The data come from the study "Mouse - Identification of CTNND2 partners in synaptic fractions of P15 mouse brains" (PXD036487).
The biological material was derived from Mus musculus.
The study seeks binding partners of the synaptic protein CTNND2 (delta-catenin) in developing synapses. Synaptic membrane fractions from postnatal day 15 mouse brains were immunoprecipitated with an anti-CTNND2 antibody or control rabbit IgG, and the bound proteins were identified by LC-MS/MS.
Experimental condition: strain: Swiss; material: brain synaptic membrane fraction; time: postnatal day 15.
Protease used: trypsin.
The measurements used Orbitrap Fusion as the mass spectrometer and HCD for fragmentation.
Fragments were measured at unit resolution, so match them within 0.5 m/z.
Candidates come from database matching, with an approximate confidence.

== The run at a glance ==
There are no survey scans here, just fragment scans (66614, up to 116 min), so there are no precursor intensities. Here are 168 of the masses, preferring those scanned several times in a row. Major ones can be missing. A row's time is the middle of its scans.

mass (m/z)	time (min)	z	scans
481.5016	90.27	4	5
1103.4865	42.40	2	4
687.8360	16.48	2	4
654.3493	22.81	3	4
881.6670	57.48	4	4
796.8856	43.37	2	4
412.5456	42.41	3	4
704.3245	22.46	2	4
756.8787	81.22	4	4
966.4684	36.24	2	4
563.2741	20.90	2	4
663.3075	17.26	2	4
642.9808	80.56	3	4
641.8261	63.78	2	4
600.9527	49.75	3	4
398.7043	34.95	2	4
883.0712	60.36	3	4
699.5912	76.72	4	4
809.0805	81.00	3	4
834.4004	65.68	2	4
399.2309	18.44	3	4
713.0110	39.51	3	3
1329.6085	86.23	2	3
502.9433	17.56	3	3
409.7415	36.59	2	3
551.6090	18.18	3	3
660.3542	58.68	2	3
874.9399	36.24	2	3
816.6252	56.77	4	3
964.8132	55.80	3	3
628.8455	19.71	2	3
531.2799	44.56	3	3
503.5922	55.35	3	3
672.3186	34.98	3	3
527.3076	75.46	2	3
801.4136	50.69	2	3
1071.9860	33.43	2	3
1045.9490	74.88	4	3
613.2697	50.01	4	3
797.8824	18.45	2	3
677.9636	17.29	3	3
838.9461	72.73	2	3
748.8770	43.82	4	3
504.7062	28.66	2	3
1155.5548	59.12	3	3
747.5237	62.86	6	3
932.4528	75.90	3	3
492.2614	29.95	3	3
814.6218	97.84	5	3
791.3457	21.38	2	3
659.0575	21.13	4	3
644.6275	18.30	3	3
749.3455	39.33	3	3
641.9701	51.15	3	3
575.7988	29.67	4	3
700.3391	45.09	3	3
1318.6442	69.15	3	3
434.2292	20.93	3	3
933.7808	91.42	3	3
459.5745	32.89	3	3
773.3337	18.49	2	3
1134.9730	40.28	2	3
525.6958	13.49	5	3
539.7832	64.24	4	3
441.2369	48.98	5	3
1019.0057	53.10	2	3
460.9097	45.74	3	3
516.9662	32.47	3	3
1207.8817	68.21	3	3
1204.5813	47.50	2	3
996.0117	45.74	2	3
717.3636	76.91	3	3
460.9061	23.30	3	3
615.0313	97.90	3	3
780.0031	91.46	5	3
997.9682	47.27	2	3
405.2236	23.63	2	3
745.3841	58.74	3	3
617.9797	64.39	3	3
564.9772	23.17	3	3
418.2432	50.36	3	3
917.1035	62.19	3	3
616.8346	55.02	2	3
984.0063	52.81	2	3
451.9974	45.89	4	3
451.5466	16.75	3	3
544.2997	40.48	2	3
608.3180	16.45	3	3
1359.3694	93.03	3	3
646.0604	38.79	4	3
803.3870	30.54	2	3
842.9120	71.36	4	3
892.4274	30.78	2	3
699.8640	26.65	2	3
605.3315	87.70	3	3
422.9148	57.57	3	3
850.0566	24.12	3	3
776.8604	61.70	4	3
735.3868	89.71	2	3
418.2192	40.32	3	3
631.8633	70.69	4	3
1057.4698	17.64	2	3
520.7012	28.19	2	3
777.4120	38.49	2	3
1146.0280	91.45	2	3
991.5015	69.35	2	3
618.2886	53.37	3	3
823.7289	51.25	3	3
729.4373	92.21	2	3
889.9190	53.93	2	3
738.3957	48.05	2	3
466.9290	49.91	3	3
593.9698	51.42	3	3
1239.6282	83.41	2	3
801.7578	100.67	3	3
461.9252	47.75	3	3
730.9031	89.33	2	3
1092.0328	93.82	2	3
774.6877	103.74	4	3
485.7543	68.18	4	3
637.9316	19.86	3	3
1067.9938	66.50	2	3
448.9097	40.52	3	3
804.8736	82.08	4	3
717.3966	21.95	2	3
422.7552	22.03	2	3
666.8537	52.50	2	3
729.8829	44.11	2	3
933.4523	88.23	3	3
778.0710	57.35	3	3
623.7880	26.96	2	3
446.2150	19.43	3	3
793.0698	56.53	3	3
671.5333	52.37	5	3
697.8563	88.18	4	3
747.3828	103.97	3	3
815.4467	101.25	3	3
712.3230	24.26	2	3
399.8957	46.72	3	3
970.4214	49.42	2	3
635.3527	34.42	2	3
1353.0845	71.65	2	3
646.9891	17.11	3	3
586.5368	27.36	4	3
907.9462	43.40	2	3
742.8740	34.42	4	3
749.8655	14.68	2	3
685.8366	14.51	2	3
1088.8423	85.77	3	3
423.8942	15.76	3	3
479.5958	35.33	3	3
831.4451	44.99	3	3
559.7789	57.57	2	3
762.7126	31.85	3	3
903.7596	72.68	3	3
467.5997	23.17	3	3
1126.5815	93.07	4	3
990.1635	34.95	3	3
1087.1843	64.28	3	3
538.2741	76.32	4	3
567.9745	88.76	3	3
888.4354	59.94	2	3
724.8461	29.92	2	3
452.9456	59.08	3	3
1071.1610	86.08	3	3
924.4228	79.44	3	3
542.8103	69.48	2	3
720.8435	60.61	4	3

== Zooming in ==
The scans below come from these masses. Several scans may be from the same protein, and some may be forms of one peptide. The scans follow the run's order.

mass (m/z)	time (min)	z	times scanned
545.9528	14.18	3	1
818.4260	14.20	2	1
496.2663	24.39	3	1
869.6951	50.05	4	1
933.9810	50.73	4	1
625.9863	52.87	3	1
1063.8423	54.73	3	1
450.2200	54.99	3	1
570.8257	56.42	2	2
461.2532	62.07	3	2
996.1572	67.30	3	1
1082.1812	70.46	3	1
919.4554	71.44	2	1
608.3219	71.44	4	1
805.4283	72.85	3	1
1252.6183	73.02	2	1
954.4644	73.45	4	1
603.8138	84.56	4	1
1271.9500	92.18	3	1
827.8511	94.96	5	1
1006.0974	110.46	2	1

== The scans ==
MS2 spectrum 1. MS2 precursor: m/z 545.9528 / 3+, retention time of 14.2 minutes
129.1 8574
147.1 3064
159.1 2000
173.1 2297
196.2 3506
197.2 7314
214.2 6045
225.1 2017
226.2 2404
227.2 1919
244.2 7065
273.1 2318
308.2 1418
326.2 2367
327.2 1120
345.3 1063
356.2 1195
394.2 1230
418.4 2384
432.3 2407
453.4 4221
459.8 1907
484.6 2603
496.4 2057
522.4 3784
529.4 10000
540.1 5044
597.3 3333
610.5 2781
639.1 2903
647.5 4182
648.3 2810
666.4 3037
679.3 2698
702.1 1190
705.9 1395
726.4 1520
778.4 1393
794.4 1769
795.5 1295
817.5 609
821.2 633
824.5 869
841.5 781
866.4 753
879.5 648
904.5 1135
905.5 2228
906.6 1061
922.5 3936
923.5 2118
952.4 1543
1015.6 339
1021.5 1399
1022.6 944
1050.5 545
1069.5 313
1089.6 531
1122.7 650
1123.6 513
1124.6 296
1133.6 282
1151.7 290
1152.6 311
Leading candidate: QLTGNTVQQHPSTPK (0.99)
From: Nuclear factor of activated T-cells 5 (Nfat5, Q9WV30)
Fragment assignments:
m/z 147.1: y1
m/z 244.2: y2
m/z 345.3: y3
m/z 173.1: y3++
m/z 432.3: y4
m/z 529.4: y5
m/z 666.4: y6
m/z 794.4: y7
m/z 922.5: y8
m/z 1021.5: y9
m/z 1122.7: y10
m/z 647.5: y12++
m/z 129.1: y1-H2O
m/z 226.2: y2-H2O
m/z 904.5: y8-H2O
m/z 905.5: y8-NH3
m/z 225.1: b2-NH3
m/z 326.2: b3-NH3
m/z 496.4: b5-H2O
m/z 597.3: b6-H2O
m/z 1089.6: b10-H2O
m/z 214.2: a2
m/z 308.2: b6++ or y8+++
m/z 540.1: prec-H2O+++
m/z 906.6: y8-NH3 isotope
m/z 923.5: y8 isotope
m/z 1022.6: y9 isotope
m/z 1123.6: y10 isotope

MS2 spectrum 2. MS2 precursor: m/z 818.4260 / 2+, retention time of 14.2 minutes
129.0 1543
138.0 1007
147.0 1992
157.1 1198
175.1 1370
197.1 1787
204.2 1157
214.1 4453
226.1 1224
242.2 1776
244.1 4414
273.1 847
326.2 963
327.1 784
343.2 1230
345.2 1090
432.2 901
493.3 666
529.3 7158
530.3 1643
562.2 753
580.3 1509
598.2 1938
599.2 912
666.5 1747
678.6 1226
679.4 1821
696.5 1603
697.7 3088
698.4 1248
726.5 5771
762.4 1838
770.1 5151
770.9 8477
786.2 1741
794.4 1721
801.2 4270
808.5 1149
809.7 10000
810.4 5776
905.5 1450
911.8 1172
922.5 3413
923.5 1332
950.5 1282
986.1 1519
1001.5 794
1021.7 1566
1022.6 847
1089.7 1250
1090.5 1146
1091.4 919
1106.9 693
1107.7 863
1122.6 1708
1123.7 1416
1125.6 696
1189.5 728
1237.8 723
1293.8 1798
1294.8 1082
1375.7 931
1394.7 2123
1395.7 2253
The same neutral mass as scan 1, in a different charge state and at about the same time. Shared peaks include that scan's y3, y4, y5, y6, y7, y8, y9 and y10.
Leading candidate: QLTGNTVQQHPSTPK (0.99)
From: Nuclear factor of activated T-cells 5 (Nfat5, Q9WV30)
Fragment assignments:
m/z 147.0: y1
m/z 244.1: y2
m/z 345.2: y3
m/z 432.2: y4
m/z 529.3: y5
m/z 666.5: y6
m/z 794.4: y7
m/z 922.5: y8
m/z 1021.7: y9
m/z 1122.6: y10
m/z 562.2: y10++
m/z 1293.8: y12
m/z 1394.7: y13
m/z 697.7: y13++
m/z 242.2: b2
m/z 343.2: b3
m/z 129.0: y1-H2O
m/z 226.1: y2-H2O
m/z 326.2: b3-NH3
m/z 598.2: b6-NH3
m/z 1375.7: b13-NH3
m/z 214.1: a2
m/z 809.7: prec-H2O++
m/z 810.4: prec-NH3++
m/z 530.3: y5 isotope
m/z 599.2: b6-NH3 isotope
m/z 923.5: y8 isotope
m/z 1022.6: y9 isotope
m/z 1123.7: y10 isotope
m/z 1294.8: y12 isotope
m/z 1395.7: y13 isotope

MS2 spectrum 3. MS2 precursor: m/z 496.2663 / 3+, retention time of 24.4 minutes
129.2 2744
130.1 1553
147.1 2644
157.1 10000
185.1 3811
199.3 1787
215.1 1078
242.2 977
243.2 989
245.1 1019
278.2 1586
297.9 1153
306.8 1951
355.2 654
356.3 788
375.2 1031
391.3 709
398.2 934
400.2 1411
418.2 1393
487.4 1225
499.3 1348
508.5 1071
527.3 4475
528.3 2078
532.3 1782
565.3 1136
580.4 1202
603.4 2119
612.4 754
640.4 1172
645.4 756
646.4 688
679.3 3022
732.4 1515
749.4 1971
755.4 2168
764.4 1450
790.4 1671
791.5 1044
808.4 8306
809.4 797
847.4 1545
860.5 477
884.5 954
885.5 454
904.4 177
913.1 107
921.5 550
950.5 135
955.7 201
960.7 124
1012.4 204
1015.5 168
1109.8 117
Leading candidate: LRQELDEANGTIK (0.99)
From: RING finger protein unkempt homolog (Unk, Q8BL48)
Fragment assignments:
m/z 147.1: y1
m/z 418.2: y4
m/z 532.3: y5
m/z 603.4: y6
m/z 732.4: y7
m/z 847.4: y8
m/z 398.2: b3
m/z 527.3: b4
m/z 640.4: b5
m/z 755.4: b6
m/z 884.5: b7
m/z 955.7: b8
m/z 129.2: y1-H2O
m/z 243.2: y2-NH3
m/z 400.2: y4-H2O
m/z 499.3: a4
m/z 612.4: a5
m/z 242.2: a2 or y2-H2O
m/z 528.3: b4 isotope
m/z 885.5: b7 isotope

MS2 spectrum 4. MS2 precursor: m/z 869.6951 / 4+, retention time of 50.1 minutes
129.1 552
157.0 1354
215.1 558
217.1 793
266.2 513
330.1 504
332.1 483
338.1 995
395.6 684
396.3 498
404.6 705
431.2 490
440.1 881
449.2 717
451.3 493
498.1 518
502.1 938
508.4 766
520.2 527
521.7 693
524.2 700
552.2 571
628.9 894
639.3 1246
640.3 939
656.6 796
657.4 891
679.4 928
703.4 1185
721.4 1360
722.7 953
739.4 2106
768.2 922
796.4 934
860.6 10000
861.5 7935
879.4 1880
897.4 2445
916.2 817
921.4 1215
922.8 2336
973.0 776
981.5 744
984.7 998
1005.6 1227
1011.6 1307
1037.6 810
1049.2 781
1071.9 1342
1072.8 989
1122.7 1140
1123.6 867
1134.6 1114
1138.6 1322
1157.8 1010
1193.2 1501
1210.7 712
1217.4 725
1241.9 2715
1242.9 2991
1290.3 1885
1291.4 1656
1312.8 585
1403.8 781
Leading candidate: GPGPGGSAASSAPPAATAQVLQAQPEKPQHYTYLK (0.90)
From: RING finger protein unkempt homolog (Unk, Q8BL48)
Fragment assignments:
m/z 524.2: y4
m/z 1403.8: y11
m/z 922.8: y15++
m/z 1071.9: y18++
m/z 1157.8: y20++
m/z 1193.2: y21++
m/z 1241.9: y22++
m/z 1290.3: y23++
m/z 860.6: y23+++
m/z 739.4: b10
m/z 897.4: b12
m/z 703.4: b18++
m/z 973.0: b23++
m/z 129.1: y1-H2O
m/z 721.4: b10-H2O
m/z 879.4: b12-H2O
m/z 338.1: a5
m/z 1134.6: a15 or y34-H2O+++

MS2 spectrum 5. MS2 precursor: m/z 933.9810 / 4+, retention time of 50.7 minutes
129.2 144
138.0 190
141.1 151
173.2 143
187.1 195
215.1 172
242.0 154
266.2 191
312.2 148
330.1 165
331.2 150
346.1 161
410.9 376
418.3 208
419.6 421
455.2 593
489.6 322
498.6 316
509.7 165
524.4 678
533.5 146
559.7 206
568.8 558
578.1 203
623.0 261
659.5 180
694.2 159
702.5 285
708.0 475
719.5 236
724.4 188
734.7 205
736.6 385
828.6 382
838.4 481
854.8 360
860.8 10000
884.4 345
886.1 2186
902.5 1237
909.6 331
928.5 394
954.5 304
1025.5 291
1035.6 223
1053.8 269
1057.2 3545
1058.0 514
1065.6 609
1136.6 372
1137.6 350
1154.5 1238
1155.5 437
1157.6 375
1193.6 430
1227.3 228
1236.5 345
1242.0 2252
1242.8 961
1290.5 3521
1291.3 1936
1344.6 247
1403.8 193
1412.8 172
Compared with scan 4, this peptide measures about 257.14 Da heavier. The peaks in common include that scan's y4, y20++, y22++, y23++ and y23+++. Moved by the same mass: scan 4's b12 to 1154.5 (b14 here).
Leading candidate: [+42.0106]-SKGPGPGGSAASSAPPAATAQVLQAQPEKPQHYTYLK (0.90)
From: RING finger protein unkempt homolog (Unk, Q8BL48)
Fragment assignments:
m/z 524.4: y4
m/z 702.5: y11++
m/z 1157.6: y20++
m/z 1242.0: y22++
m/z 1290.5: y23++
m/z 860.8: y23+++
m/z 884.4: y24+++
m/z 838.4: b10
m/z 909.6: b11
m/z 455.2: b11++
m/z 1154.5: b14
m/z 1065.6: b13-H2O
m/z 1136.6: b14-H2O
m/z 1155.5: b14 isotope

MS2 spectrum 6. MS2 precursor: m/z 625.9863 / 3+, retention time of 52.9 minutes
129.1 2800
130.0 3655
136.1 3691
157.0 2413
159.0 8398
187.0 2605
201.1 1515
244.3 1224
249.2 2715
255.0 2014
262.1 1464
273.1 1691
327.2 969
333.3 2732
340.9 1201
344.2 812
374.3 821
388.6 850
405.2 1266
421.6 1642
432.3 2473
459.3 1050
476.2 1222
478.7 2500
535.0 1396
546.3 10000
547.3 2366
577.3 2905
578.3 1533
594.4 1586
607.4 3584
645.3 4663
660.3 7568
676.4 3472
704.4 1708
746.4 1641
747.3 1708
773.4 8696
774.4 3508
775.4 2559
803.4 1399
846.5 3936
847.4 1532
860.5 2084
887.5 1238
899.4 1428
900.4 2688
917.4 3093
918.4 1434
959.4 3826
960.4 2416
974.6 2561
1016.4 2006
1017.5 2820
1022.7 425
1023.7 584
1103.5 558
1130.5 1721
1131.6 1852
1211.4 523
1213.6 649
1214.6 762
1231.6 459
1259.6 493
Leading candidate: RPQYDIWGNTVNVASR (0.99)
From: Adenylate cyclase type 1 (Adcy1, O88444)
Fragment assignments:
m/z 262.1: y2
m/z 333.3: y3
m/z 432.3: y4
m/z 546.3: y5
m/z 645.3: y6
m/z 746.4: y7
m/z 917.4: y9
m/z 459.3: y9++
m/z 1103.5: y10
m/z 273.1: b4++
m/z 660.3: b5
m/z 773.4: b6
m/z 959.4: b7
m/z 1016.4: b8
m/z 1130.5: b9
m/z 1231.6: b10
m/z 157.0: y1-H2O
m/z 899.4: y9-H2O
m/z 900.4: y9-NH3
m/z 1213.6: b10-H2O
m/z 1214.6: b10-NH3
m/z 607.4: b10-H2O++
m/z 129.1: a1
m/z 860.5: y8 or y15++
m/z 136.1: imm. Y
m/z 159.0: imm. W
m/z 547.3: y5 isotope
m/z 774.4: b6 isotope
m/z 918.4: y9 isotope
m/z 960.4: b7 isotope

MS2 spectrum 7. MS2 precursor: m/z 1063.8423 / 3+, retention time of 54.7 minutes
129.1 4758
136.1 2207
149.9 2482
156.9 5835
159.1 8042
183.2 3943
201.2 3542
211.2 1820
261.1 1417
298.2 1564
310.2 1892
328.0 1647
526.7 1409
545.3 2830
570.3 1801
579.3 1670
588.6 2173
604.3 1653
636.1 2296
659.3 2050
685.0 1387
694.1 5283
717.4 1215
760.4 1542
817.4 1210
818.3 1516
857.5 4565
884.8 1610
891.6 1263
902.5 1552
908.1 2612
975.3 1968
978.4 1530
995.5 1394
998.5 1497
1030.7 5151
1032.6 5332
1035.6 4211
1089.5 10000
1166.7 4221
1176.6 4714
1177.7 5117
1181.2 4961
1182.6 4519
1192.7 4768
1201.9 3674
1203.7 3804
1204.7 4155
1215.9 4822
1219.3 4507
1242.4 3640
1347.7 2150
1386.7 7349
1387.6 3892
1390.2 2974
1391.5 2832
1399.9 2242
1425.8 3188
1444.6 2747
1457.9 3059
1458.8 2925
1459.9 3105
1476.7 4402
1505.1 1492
Leading candidate: RSNSVDTGPSSSLSTPTEPLSPTSSLGEERN (0.90)
From: Glycogen [starch] synthase, muscle (Gys1, Q9Z1E4)
Fragment assignments:
m/z 604.3: y5
m/z 717.4: y6
m/z 891.6: y8
m/z 1089.5: y10
m/z 1176.6: y11
m/z 1386.7: y13
m/z 694.1: y13++
m/z 857.5: y16++
m/z 908.1: y17++
m/z 1215.9: y24++
m/z 659.3: b6
m/z 760.4: b7
m/z 817.4: b8
m/z 1476.7: b15
m/z 902.5: b18++
m/z 998.5: b20-H2O++
m/z 129.1: a1
m/z 1347.7: a14
m/z 588.6: b12++ or y11++
m/z 1387.6: y13 isotope

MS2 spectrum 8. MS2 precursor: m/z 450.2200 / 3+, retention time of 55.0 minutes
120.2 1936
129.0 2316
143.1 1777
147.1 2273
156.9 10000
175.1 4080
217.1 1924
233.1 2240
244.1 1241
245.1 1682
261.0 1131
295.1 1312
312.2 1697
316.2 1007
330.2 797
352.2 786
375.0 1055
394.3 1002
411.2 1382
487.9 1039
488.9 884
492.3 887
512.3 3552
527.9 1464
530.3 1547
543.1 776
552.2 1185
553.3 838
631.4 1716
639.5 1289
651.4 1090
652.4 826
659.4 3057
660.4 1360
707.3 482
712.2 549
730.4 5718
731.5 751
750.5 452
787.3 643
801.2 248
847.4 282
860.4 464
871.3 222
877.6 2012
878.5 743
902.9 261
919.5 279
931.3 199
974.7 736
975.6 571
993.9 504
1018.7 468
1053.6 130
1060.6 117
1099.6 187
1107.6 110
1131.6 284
Leading candidate: MENPFAFTVHR (0.99)
From: Ceramide kinase (Cerk, Q8K4Q7)
Fragment assignments:
m/z 175.1: y1
m/z 312.2: y2
m/z 156.9: y2++
m/z 411.2: y3
m/z 512.3: y4
m/z 659.4: y5
m/z 330.2: y5++
m/z 730.4: y6
m/z 877.6: y7
m/z 974.7: y8
m/z 487.9: y8++
m/z 261.0: b2
m/z 295.1: y2-NH3
m/z 394.3: y3-NH3
m/z 860.4: y7-NH3
m/z 233.1: a2
m/z 244.1: b2-NH3 or y6+++
m/z 120.2: imm. F
m/z 660.4: y5 isotope
m/z 731.5: y6 isotope
m/z 878.5: y7 isotope
m/z 975.6: y8 isotope

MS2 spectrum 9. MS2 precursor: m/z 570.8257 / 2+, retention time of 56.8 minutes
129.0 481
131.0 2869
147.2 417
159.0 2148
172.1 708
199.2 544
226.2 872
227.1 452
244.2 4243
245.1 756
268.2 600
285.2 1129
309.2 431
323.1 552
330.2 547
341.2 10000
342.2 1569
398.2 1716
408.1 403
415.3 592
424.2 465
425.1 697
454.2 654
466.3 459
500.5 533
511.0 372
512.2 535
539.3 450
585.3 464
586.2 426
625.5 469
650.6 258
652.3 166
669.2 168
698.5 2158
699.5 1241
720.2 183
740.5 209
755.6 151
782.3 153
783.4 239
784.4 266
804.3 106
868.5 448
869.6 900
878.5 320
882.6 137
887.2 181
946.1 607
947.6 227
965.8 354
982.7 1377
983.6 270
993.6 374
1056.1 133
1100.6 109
Leading candidate: SANGLLMLPPK (0.99)
From: Gephyrin (Gphn, Q8BUV3)
Fragment assignments:
m/z 147.2: y1
m/z 244.2: y2
m/z 341.2: y3
m/z 454.2: y4
m/z 585.3: y5
m/z 698.5: y6
m/z 868.5: y8
m/z 982.7: y9
m/z 159.0: b2
m/z 330.2: b4
m/z 129.0: y1-H2O
m/z 226.2: y2-H2O
m/z 539.3: b6-NH3
m/z 783.4: b8-NH3
m/z 131.0: a2
m/z 415.3: a5
m/z 869.6: a9
m/z 699.5: y6 isotope
m/z 983.6: y9 isotope

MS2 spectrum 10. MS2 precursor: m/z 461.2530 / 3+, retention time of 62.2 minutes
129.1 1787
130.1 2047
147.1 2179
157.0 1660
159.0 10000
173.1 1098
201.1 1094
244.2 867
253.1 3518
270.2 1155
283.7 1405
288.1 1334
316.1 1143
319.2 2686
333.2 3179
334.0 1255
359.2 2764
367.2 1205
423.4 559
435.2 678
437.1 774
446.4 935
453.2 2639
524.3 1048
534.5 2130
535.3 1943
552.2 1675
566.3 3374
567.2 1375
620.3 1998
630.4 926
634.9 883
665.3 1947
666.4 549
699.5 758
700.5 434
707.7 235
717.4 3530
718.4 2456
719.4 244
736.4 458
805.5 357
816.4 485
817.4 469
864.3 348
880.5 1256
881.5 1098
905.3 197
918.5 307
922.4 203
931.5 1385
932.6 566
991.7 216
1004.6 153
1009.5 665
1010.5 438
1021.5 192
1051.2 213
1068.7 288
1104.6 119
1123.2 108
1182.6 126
Leading candidate: LSIHDVPSSLWK (0.99)
From: Netrin receptor UNC5A (Unc5a, Q8K1S4)
Fragment assignments:
m/z 147.1: y1
m/z 333.2: y2
m/z 446.4: y3
m/z 620.3: y5
m/z 717.4: y6
m/z 359.2: y6++
m/z 816.4: y7
m/z 931.5: y8
m/z 634.9: y11++
m/z 201.1: b2
m/z 566.3: b5
m/z 283.7: b5++
m/z 665.3: b6
m/z 129.1: y1-H2O
m/z 130.1: y1-NH3
m/z 316.1: y2-NH3
m/z 918.5: b9-H2O
m/z 173.1: a2
m/z 159.0: imm. W
m/z 567.2: b5 isotope
m/z 666.4: b6 isotope
m/z 932.6: y8 isotope

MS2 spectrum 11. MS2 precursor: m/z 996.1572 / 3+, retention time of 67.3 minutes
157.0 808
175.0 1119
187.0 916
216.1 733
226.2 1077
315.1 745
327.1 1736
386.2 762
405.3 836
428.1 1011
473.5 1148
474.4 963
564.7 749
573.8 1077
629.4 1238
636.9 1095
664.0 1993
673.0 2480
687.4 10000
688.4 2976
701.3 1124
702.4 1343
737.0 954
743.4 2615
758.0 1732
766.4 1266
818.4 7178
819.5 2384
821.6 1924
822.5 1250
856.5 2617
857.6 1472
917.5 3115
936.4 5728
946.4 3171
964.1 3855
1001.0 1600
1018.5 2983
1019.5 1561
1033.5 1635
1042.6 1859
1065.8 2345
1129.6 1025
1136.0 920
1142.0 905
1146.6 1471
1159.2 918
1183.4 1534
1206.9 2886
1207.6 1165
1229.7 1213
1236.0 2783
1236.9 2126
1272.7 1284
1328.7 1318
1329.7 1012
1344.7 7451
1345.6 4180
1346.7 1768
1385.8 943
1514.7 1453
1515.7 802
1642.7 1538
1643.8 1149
Leading candidate: GPGDRFIIGESQAGEQPTQTVMPGQVMR (0.99)
From: Gephyrin (Gphn, Q8BUV3)
Fragment assignments:
m/z 175.0: y1
m/z 405.3: y3
m/z 687.4: y6
m/z 818.4: y7
m/z 917.5: y8
m/z 1018.5: y9
m/z 1146.6: y10
m/z 573.8: y10++
m/z 1344.7: y12
m/z 673.0: y12++
m/z 737.0: y13++
m/z 327.1: b4
m/z 743.4: b7
m/z 856.5: b8
m/z 1042.6: b10
m/z 1129.6: b11
m/z 629.4: b12++
m/z 1328.7: b13
m/z 1385.8: b14
m/z 1514.7: b15
m/z 758.0: b15++
m/z 1642.7: b16
m/z 964.1: y18-H2O++
m/z 688.4: y6 isotope
m/z 819.5: y7 isotope
m/z 857.6: b8 isotope
m/z 1019.5: y9 isotope
m/z 1329.7: b13 isotope
m/z 1345.6: y12 isotope
m/z 1515.7: b15 isotope
m/z 1643.8: b16 isotope

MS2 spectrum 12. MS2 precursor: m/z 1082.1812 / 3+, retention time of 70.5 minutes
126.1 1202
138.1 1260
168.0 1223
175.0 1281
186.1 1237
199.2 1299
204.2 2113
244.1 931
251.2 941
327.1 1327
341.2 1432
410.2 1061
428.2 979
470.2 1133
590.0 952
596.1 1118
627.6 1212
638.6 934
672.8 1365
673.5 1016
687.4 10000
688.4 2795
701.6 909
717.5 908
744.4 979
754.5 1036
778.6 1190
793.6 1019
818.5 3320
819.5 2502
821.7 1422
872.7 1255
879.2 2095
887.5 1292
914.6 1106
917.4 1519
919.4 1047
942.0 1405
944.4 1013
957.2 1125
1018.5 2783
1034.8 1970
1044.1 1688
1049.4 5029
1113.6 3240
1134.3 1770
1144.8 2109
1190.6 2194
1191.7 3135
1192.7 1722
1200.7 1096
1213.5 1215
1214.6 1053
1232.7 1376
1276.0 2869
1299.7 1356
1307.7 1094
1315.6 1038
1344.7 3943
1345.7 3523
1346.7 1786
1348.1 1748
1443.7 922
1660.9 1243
Leading candidate: AADGPGDRFIIGESQAGEQ[+0.9840]PTQTVMPGQVMR (0.35) / AADGPGDRFIIGESQAGEQPTQ[+0.9840]TVMPGQVMR (0.30) / AADGPGDRFIIGESQ[+0.9840]AGEQPTQTVMPGQVMR (0.10) / AADGPGDRFIIGESQAGEQPTQTVMPGQVMR as its M+1 isotope (0.10)
From: Gephyrin (Gphn, Q8BUV3)
Fragment assignments under the best match:
m/z 175.0: y1
m/z 687.4: y6
m/z 818.5: y7
m/z 917.4: y8
m/z 1018.5: y9
m/z 1344.7: y12
m/z 887.5: b9
m/z 1113.6: b11
m/z 1299.7: b13
m/z 793.6: b16++
m/z 942.0: b19-H2O++
m/z 688.4: y6 isotope
m/z 1345.7: y12 isotope

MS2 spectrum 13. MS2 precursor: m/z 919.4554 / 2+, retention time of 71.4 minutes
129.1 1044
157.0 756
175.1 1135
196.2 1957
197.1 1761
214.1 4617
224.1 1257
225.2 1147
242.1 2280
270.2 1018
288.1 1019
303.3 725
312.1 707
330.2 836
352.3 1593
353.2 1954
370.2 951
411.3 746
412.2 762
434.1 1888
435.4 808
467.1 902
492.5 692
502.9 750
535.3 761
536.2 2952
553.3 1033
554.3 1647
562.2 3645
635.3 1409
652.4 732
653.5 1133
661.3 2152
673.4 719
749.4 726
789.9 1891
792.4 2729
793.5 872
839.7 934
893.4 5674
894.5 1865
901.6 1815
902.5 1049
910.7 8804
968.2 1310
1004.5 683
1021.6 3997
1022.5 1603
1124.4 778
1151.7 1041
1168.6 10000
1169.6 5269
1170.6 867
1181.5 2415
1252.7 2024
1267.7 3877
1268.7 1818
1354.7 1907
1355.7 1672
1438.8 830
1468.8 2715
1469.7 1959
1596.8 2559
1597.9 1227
Leading candidate: QIQNSVFQTMVQMQR (0.99)
From: Nuclear factor of activated T-cells 5 (Nfat5, Q9WV30)
Fragment assignments:
m/z 175.1: y1
m/z 303.3: y2
m/z 434.1: y3
m/z 562.2: y4
m/z 661.3: y5
m/z 792.4: y6
m/z 893.4: y7
m/z 1021.6: y8
m/z 1168.6: y9
m/z 1267.7: y10
m/z 1354.7: y11
m/z 1468.8: y12
m/z 1596.8: y13
m/z 242.1: b2
m/z 370.2: b3
m/z 157.0: y1-H2O
m/z 1004.5: y8-NH3
m/z 789.9: y13-H2O++
m/z 224.1: b2-H2O
m/z 352.3: b3-H2O
m/z 353.2: b3-NH3
m/z 467.1: b4-NH3
m/z 553.3: b5-H2O
m/z 554.3: b5-NH3
m/z 652.4: b6-H2O
m/z 653.5: b6-NH3
m/z 214.1: a2
m/z 910.7: prec-H2O++
m/z 793.5: y6 isotope
m/z 894.5: y7 isotope
m/z 1022.5: y8 isotope
m/z 1169.6: y9 isotope
m/z 1268.7: y10 isotope
m/z 1355.7: y11 isotope
m/z 1469.7: y12 isotope
m/z 1597.9: y13 isotope

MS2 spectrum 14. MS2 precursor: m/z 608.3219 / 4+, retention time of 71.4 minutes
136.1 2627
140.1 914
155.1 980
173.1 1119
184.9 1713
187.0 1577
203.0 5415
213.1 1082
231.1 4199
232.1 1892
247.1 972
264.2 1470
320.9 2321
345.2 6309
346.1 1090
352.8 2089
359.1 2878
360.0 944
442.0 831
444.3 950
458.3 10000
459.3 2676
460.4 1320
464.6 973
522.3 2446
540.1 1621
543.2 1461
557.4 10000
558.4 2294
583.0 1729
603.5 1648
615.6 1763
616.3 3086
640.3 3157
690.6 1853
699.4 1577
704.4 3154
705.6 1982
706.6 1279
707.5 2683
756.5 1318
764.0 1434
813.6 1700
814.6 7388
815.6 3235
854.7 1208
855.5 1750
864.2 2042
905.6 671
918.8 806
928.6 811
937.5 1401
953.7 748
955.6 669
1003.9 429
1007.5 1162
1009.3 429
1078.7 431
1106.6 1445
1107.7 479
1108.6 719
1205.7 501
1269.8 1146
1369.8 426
Leading candidate: TEQYVELHKGEVVDVM[+15.9949]VIGRL (0.99)
From: Gephyrin (Gphn, Q8BUV3)
Fragment assignments:
m/z 345.2: y3
m/z 173.1: y3++
m/z 458.3: y4
m/z 557.4: y5
m/z 704.4: y6
m/z 352.8: y6++
m/z 905.6: y16++
m/z 231.1: b2
m/z 359.1: b3
m/z 522.3: b4
m/z 707.5: b12++
m/z 814.6: b14++
m/z 864.2: b15++
m/z 937.5: b16++
m/z 213.1: b2-H2O
m/z 928.6: b16-H2O++
m/z 203.0: a2
m/z 136.1: imm. Y
m/z 360.0: b3 isotope
m/z 459.3: y4 isotope
m/z 558.4: y5 isotope

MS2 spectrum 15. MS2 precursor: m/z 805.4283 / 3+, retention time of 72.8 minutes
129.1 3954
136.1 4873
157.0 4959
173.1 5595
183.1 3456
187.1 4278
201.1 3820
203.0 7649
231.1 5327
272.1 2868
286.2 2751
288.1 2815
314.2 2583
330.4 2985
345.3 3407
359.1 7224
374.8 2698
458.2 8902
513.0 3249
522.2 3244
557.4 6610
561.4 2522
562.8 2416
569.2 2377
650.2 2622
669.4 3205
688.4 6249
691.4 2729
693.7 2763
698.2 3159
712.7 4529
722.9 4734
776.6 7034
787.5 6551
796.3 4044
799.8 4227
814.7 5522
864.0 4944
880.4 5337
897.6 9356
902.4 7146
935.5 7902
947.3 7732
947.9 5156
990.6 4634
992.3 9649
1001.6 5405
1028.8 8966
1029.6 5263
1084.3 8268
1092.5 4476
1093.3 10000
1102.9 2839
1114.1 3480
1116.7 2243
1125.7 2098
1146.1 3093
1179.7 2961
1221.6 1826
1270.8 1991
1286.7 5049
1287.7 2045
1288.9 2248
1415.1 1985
Relative to scan 14, the neutral mass is about 16.00 Da lighter. Shared peaks include scan 14's b3, b4, b14++, b15++, y3, y3++, y4 and y5. Moved by the same mass, divided by the ion's charge: scan 14's y6 to 688.4, y16++ to 897.6.
Leading candidate: TEQYVELHKGEVVDVMVIGRL (0.99)
From: Gephyrin (Gphn, Q8BUV3)
Fragment assignments:
m/z 288.1: y2
m/z 345.3: y3
m/z 173.1: y3++
m/z 458.2: y4
m/z 557.4: y5
m/z 688.4: y6
m/z 787.5: y7
m/z 902.4: y8
m/z 1001.6: y9
m/z 1286.7: y12
m/z 776.6: y14++
m/z 897.6: y16++
m/z 947.3: y17++
m/z 1028.8: y18++
m/z 1092.5: y19++
m/z 231.1: b2
m/z 359.1: b3
m/z 522.2: b4
m/z 814.7: b14++
m/z 864.0: b15++
m/z 203.0: a2
m/z 799.8: prec-H2O+++
m/z 136.1: imm. Y
m/z 1287.7: y12 isotope

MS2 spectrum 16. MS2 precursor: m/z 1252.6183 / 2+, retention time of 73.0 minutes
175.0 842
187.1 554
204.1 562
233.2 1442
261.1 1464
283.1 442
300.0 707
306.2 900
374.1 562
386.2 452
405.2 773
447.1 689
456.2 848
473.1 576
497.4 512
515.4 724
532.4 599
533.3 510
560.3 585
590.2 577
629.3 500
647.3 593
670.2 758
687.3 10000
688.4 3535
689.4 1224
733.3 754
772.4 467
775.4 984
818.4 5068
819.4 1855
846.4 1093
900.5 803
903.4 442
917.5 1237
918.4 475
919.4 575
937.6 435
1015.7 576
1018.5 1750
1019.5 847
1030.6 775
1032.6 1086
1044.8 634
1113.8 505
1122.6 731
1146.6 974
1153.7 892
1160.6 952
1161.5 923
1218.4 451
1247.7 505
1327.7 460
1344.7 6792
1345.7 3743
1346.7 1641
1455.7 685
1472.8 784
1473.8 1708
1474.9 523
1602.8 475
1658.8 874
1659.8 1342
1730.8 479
Relative to scan 11, the neutral mass is about 482.23 Da lighter. Shared peaks include scan 11's y1, y3, y6, y7, y8, y9, y10 and y12. Moved by the same mass: scan 11's b7 to 261.1 (b2 here), b8 to 374.1 (b3 here), b10 to 560.3 (b5 here), b11 to 647.3 (b6 here), b13 to 846.4 (b8 here).
Leading candidate: FIIGESQAGEQPTQTVMPGQVMR (0.99)
From: Gephyrin (Gphn, Q8BUV3)
Fragment assignments:
m/z 175.0: y1
m/z 306.2: y2
m/z 405.2: y3
m/z 590.2: y5
m/z 687.3: y6
m/z 818.4: y7
m/z 917.5: y8
m/z 1018.5: y9
m/z 1146.6: y10
m/z 1247.7: y11
m/z 1344.7: y12
m/z 1472.8: y13
m/z 1658.8: y15
m/z 1122.6: y21++
m/z 261.1: b2
m/z 374.1: b3
m/z 560.3: b5
m/z 647.3: b6
m/z 775.4: b7
m/z 846.4: b8
m/z 903.4: b9
m/z 1032.6: b10
m/z 1160.6: b11
m/z 515.4: y4-H2O
m/z 670.2: y6-NH3
m/z 900.5: y8-NH3
m/z 1327.7: y12-NH3
m/z 1455.7: y13-NH3
m/z 629.3: b6-H2O
m/z 233.2: a2
m/z 532.4: a5
m/z 688.4: y6 isotope
m/z 819.4: y7 isotope
m/z 918.4: y8 isotope
m/z 1019.5: y9 isotope
m/z 1345.7: y12 isotope

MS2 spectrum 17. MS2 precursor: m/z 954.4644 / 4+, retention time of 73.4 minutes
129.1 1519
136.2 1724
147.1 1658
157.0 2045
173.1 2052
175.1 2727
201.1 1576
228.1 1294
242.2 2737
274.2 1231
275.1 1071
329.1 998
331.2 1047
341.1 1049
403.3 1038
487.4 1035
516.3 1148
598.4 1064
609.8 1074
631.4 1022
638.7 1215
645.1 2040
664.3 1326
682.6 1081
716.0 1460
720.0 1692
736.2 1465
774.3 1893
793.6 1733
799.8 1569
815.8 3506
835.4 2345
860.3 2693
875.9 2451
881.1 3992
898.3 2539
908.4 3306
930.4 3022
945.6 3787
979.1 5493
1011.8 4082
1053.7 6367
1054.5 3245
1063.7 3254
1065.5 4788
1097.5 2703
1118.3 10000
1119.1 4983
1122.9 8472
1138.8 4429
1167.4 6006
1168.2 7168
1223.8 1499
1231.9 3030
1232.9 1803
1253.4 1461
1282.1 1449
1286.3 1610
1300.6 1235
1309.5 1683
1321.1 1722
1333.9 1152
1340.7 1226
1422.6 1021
Leading candidate: VTTGAPIPCGADAVVQVEDTELIRESDDGTEELEVR as its M+1 isotope (0.90)
From: Gephyrin (Gphn, Q8BUV3)
Fragment assignments:
m/z 175.1: y1
m/z 274.2: y2
m/z 403.3: y3
m/z 516.3: y4
m/z 645.1: y5
m/z 774.3: y6
m/z 881.1: y15++
m/z 945.6: y16++
m/z 1053.7: y18++
m/z 1118.3: y19++
m/z 1167.4: y20++
m/z 1231.9: y21++
m/z 201.1: b2
m/z 1253.4: b14
m/z 341.1: b4-H2O
m/z 1065.5: b12-H2O
m/z 173.1: a2
m/z 331.2: a4

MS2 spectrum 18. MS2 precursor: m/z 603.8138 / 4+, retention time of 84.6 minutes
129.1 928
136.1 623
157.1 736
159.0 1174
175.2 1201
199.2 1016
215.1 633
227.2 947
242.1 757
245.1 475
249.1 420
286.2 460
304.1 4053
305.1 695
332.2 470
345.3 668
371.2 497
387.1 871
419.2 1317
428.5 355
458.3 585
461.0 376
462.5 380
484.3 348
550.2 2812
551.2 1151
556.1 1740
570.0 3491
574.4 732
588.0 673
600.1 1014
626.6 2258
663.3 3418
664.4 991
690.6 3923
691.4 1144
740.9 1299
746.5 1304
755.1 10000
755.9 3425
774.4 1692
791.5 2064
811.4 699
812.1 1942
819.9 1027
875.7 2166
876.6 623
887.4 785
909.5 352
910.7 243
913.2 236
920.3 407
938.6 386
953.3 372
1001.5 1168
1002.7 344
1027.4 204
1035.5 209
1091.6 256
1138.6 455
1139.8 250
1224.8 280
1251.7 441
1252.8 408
Leading candidate: RLLEEFVNHIQELQIMDER (0.99)
From: Exocyst complex component 5 (Exoc5, Q3TPX4)
Fragment assignments:
m/z 175.2: y1
m/z 304.1: y2
m/z 419.2: y3
m/z 550.2: y4
m/z 663.3: y5
m/z 332.2: y5++
m/z 791.5: y6
m/z 1001.5: b8
m/z 1138.6: b9
m/z 570.0: b9++
m/z 1251.7: b10
m/z 626.6: b10++
m/z 690.6: b11++
m/z 755.1: b12++
m/z 811.4: b13++
m/z 875.7: b14++
m/z 157.1: y1-H2O
m/z 286.2: y2-H2O
m/z 774.4: y6-NH3
m/z 129.1: a1
m/z 242.1: a2
m/z 484.3: a4
m/z 551.2: y4 isotope
m/z 664.4: y5 isotope
m/z 1002.7: b8 isotope
m/z 1139.8: b9 isotope
m/z 1252.8: b10 isotope

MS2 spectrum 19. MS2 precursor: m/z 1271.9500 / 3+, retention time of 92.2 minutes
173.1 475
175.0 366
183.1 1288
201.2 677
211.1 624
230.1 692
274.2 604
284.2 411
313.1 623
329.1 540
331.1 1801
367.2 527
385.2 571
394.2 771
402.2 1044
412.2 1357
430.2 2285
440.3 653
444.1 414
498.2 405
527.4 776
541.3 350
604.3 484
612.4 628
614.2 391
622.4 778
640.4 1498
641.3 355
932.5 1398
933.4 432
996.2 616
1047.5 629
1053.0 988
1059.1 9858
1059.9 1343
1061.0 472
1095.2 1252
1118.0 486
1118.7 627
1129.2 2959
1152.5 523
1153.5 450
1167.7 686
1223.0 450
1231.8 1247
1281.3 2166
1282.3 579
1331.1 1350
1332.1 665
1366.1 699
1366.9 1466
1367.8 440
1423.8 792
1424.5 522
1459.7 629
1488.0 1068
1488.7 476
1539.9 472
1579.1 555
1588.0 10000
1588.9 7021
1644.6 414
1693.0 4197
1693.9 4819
Leading candidate: VTTGAPIPCGADAVVQVEDTELIRESDDGTEELEVR (0.99)
From: Gephyrin (Gphn, Q8BUV3)
Fragment assignments:
m/z 175.0: y1
m/z 932.5: y8
m/z 1047.5: y9
m/z 996.2: y17++
m/z 1118.0: y19++
m/z 1167.7: y20++
m/z 1231.8: y21++
m/z 1281.3: y22++
m/z 1331.1: y23++
m/z 1366.1: y24++
m/z 1423.8: y25++
m/z 1488.0: y27++
m/z 1588.0: y29++
m/z 1059.1: y29+++
m/z 1644.6: y30++
m/z 1693.0: y31++
m/z 1129.2: y31+++
m/z 201.2: b2
m/z 430.2: b5
m/z 527.4: b6
m/z 640.4: b7
m/z 385.2: y3-H2O
m/z 498.2: y4-H2O
m/z 183.1: b2-H2O
m/z 284.2: b3-H2O
m/z 412.2: b5-H2O
m/z 622.4: b7-H2O
m/z 173.1: a2
m/z 331.1: a4
m/z 402.2: a5
m/z 612.4: a7
m/z 1053.0: y29-H2O+++ or y18++
m/z 641.3: b7 isotope
m/z 933.4: y8 isotope

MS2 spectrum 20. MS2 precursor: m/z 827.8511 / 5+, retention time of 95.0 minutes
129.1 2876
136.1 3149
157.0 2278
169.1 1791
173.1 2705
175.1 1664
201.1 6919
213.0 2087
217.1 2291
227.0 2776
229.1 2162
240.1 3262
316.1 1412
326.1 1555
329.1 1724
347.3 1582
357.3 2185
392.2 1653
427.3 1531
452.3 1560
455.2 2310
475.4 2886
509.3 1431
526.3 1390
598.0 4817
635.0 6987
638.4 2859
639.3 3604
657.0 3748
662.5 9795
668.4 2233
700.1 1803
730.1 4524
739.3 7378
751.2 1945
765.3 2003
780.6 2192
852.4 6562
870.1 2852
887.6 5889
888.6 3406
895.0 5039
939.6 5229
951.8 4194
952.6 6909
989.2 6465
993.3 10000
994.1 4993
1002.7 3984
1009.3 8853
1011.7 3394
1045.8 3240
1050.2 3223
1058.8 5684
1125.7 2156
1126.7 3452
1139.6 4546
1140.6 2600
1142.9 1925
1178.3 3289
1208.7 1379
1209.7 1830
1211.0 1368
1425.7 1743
Leading candidate: KLQEELERLHTVPEAQTLPAAPDLEALSLSTLYSIQK as its M+3 isotope (0.75) / KLQ[+0.9840]EELERLHTVPEAQTLPAAPDLEALSLSTLYSIQK as its M+2 isotope (0.10)
From: RING finger protein unkempt homolog (Unk, Q8BL48)
Fragment assignments under the best match:
m/z 475.4: y4
m/z 638.4: y5
m/z 852.4: y7
m/z 939.6: y8
m/z 662.5: y12++
m/z 1009.3: y19++
m/z 639.3: b10++
m/z 739.3: b12++
m/z 887.6: b15++
m/z 1058.8: b18++
m/z 1142.9: b20++
m/z 1178.3: b21++
m/z 129.1: y1-H2O
m/z 1139.6: y10 or b9
m/z 136.1: imm. Y

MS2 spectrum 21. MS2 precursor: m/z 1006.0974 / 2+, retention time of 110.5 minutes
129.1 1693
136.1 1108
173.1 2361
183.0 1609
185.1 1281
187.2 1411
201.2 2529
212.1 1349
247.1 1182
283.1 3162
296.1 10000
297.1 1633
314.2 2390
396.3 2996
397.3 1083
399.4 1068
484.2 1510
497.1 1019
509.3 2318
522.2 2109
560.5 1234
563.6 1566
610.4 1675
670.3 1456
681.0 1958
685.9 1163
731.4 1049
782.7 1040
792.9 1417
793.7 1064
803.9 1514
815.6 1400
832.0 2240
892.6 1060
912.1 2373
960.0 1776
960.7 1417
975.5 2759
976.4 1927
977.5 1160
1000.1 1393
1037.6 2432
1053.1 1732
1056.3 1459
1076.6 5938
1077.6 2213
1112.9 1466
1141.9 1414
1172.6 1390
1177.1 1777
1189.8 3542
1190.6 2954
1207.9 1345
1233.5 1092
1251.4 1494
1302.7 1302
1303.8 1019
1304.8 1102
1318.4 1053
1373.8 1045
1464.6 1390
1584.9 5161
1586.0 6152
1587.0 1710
Leading candidate: VTILPNALITPLISSSMIK (0.90)
From: Nuclear factor of activated T-cells 5 (Nfat5, Q9WV30)
Fragment assignments:
m/z 975.5: y9
m/z 1076.6: y10
m/z 1189.8: y11
m/z 1302.7: y12
m/z 1373.8: y13
m/z 1584.9: y15
m/z 792.9: y15++
m/z 201.2: b2
m/z 314.2: b3
m/z 129.1: y1-H2O
m/z 296.1: b3-H2O
m/z 173.1: a2
m/z 610.4: a6
m/z 976.4: y9 isotope
m/z 1077.6: y10 isotope
m/z 1190.6: y11 isotope
m/z 1303.8: y12 isotope
m/z 1586.0: y15 isotope

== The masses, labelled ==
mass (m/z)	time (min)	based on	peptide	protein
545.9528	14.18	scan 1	QLTGNTVQQHPSTPK	Nfat5
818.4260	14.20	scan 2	QLTGNTVQQHPSTPK	Nfat5
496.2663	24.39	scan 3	LRQELDEANGTIK	Unk
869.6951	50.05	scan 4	GPGPGGSAASSAPPAATAQVLQAQPEKPQHYTYLK	Unk
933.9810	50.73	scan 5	[+42.0106]-SKGPGPGGSAASSAPPAATAQVLQAQPEKPQHYTYLK	Unk
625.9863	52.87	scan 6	RPQYDIWGNTVNVASR	Adcy1
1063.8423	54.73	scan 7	RSNSVDTGPSSSLSTPTEPLSPTSSLGEERN	Gys1
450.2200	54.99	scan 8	MENPFAFTVHR	Cerk
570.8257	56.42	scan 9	SANGLLMLPPK	Gphn
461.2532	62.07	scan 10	LSIHDVPSSLWK	Unc5a
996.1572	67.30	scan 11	GPGDRFIIGESQAGEQPTQTVMPGQVMR	Gphn
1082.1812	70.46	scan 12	AADGPGDRFIIGESQAGEQ[+0.9840]PTQTVMPGQVMR (modification uncertain)	Gphn
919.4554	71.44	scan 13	QIQNSVFQTMVQMQR	Nfat5
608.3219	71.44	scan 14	TEQYVELHKGEVVDVM[+15.9949]VIGRL	Gphn
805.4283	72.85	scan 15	TEQYVELHKGEVVDVMVIGRL	Gphn
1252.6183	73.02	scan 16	FIIGESQAGEQPTQTVMPGQVMR	Gphn
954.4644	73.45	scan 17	VTTGAPIPCGADAVVQVEDTELIRESDDGTEELEVR as its M+1 isotope	Gphn
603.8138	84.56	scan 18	RLLEEFVNHIQELQIMDER	Exoc5
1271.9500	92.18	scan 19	VTTGAPIPCGADAVVQVEDTELIRESDDGTEELEVR	Gphn
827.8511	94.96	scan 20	KLQEELERLHTVPEAQTLPAAPDLEALSLSTLYSIQK as its M+3 isotope (uncertain)	Unk
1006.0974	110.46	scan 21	VTILPNALITPLISSSMIK	Nfat5

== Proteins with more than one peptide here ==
- Scans 1, 2, 13 and 21: 3 peptides of Nuclear factor of activated T-cells 5 (Nfat5, Q9WV30). These scans cover residues 123-137, 584-602 and 996-1010 of its 1534 residues.
- Scans 3, 4, 5 and 20: 4 peptides of RING finger protein unkempt homolog (Unk, Q8BL48). These scans cover residues 2-38, 650-662 and 712-748 of its 810 residues.
- Scans 9, 11, 12, 14, 15, 16, 17 and 19: 6 peptides of Gephyrin (Gphn, Q8BUV3). These scans cover residues 413-479 and 738-769 of its 769 residues.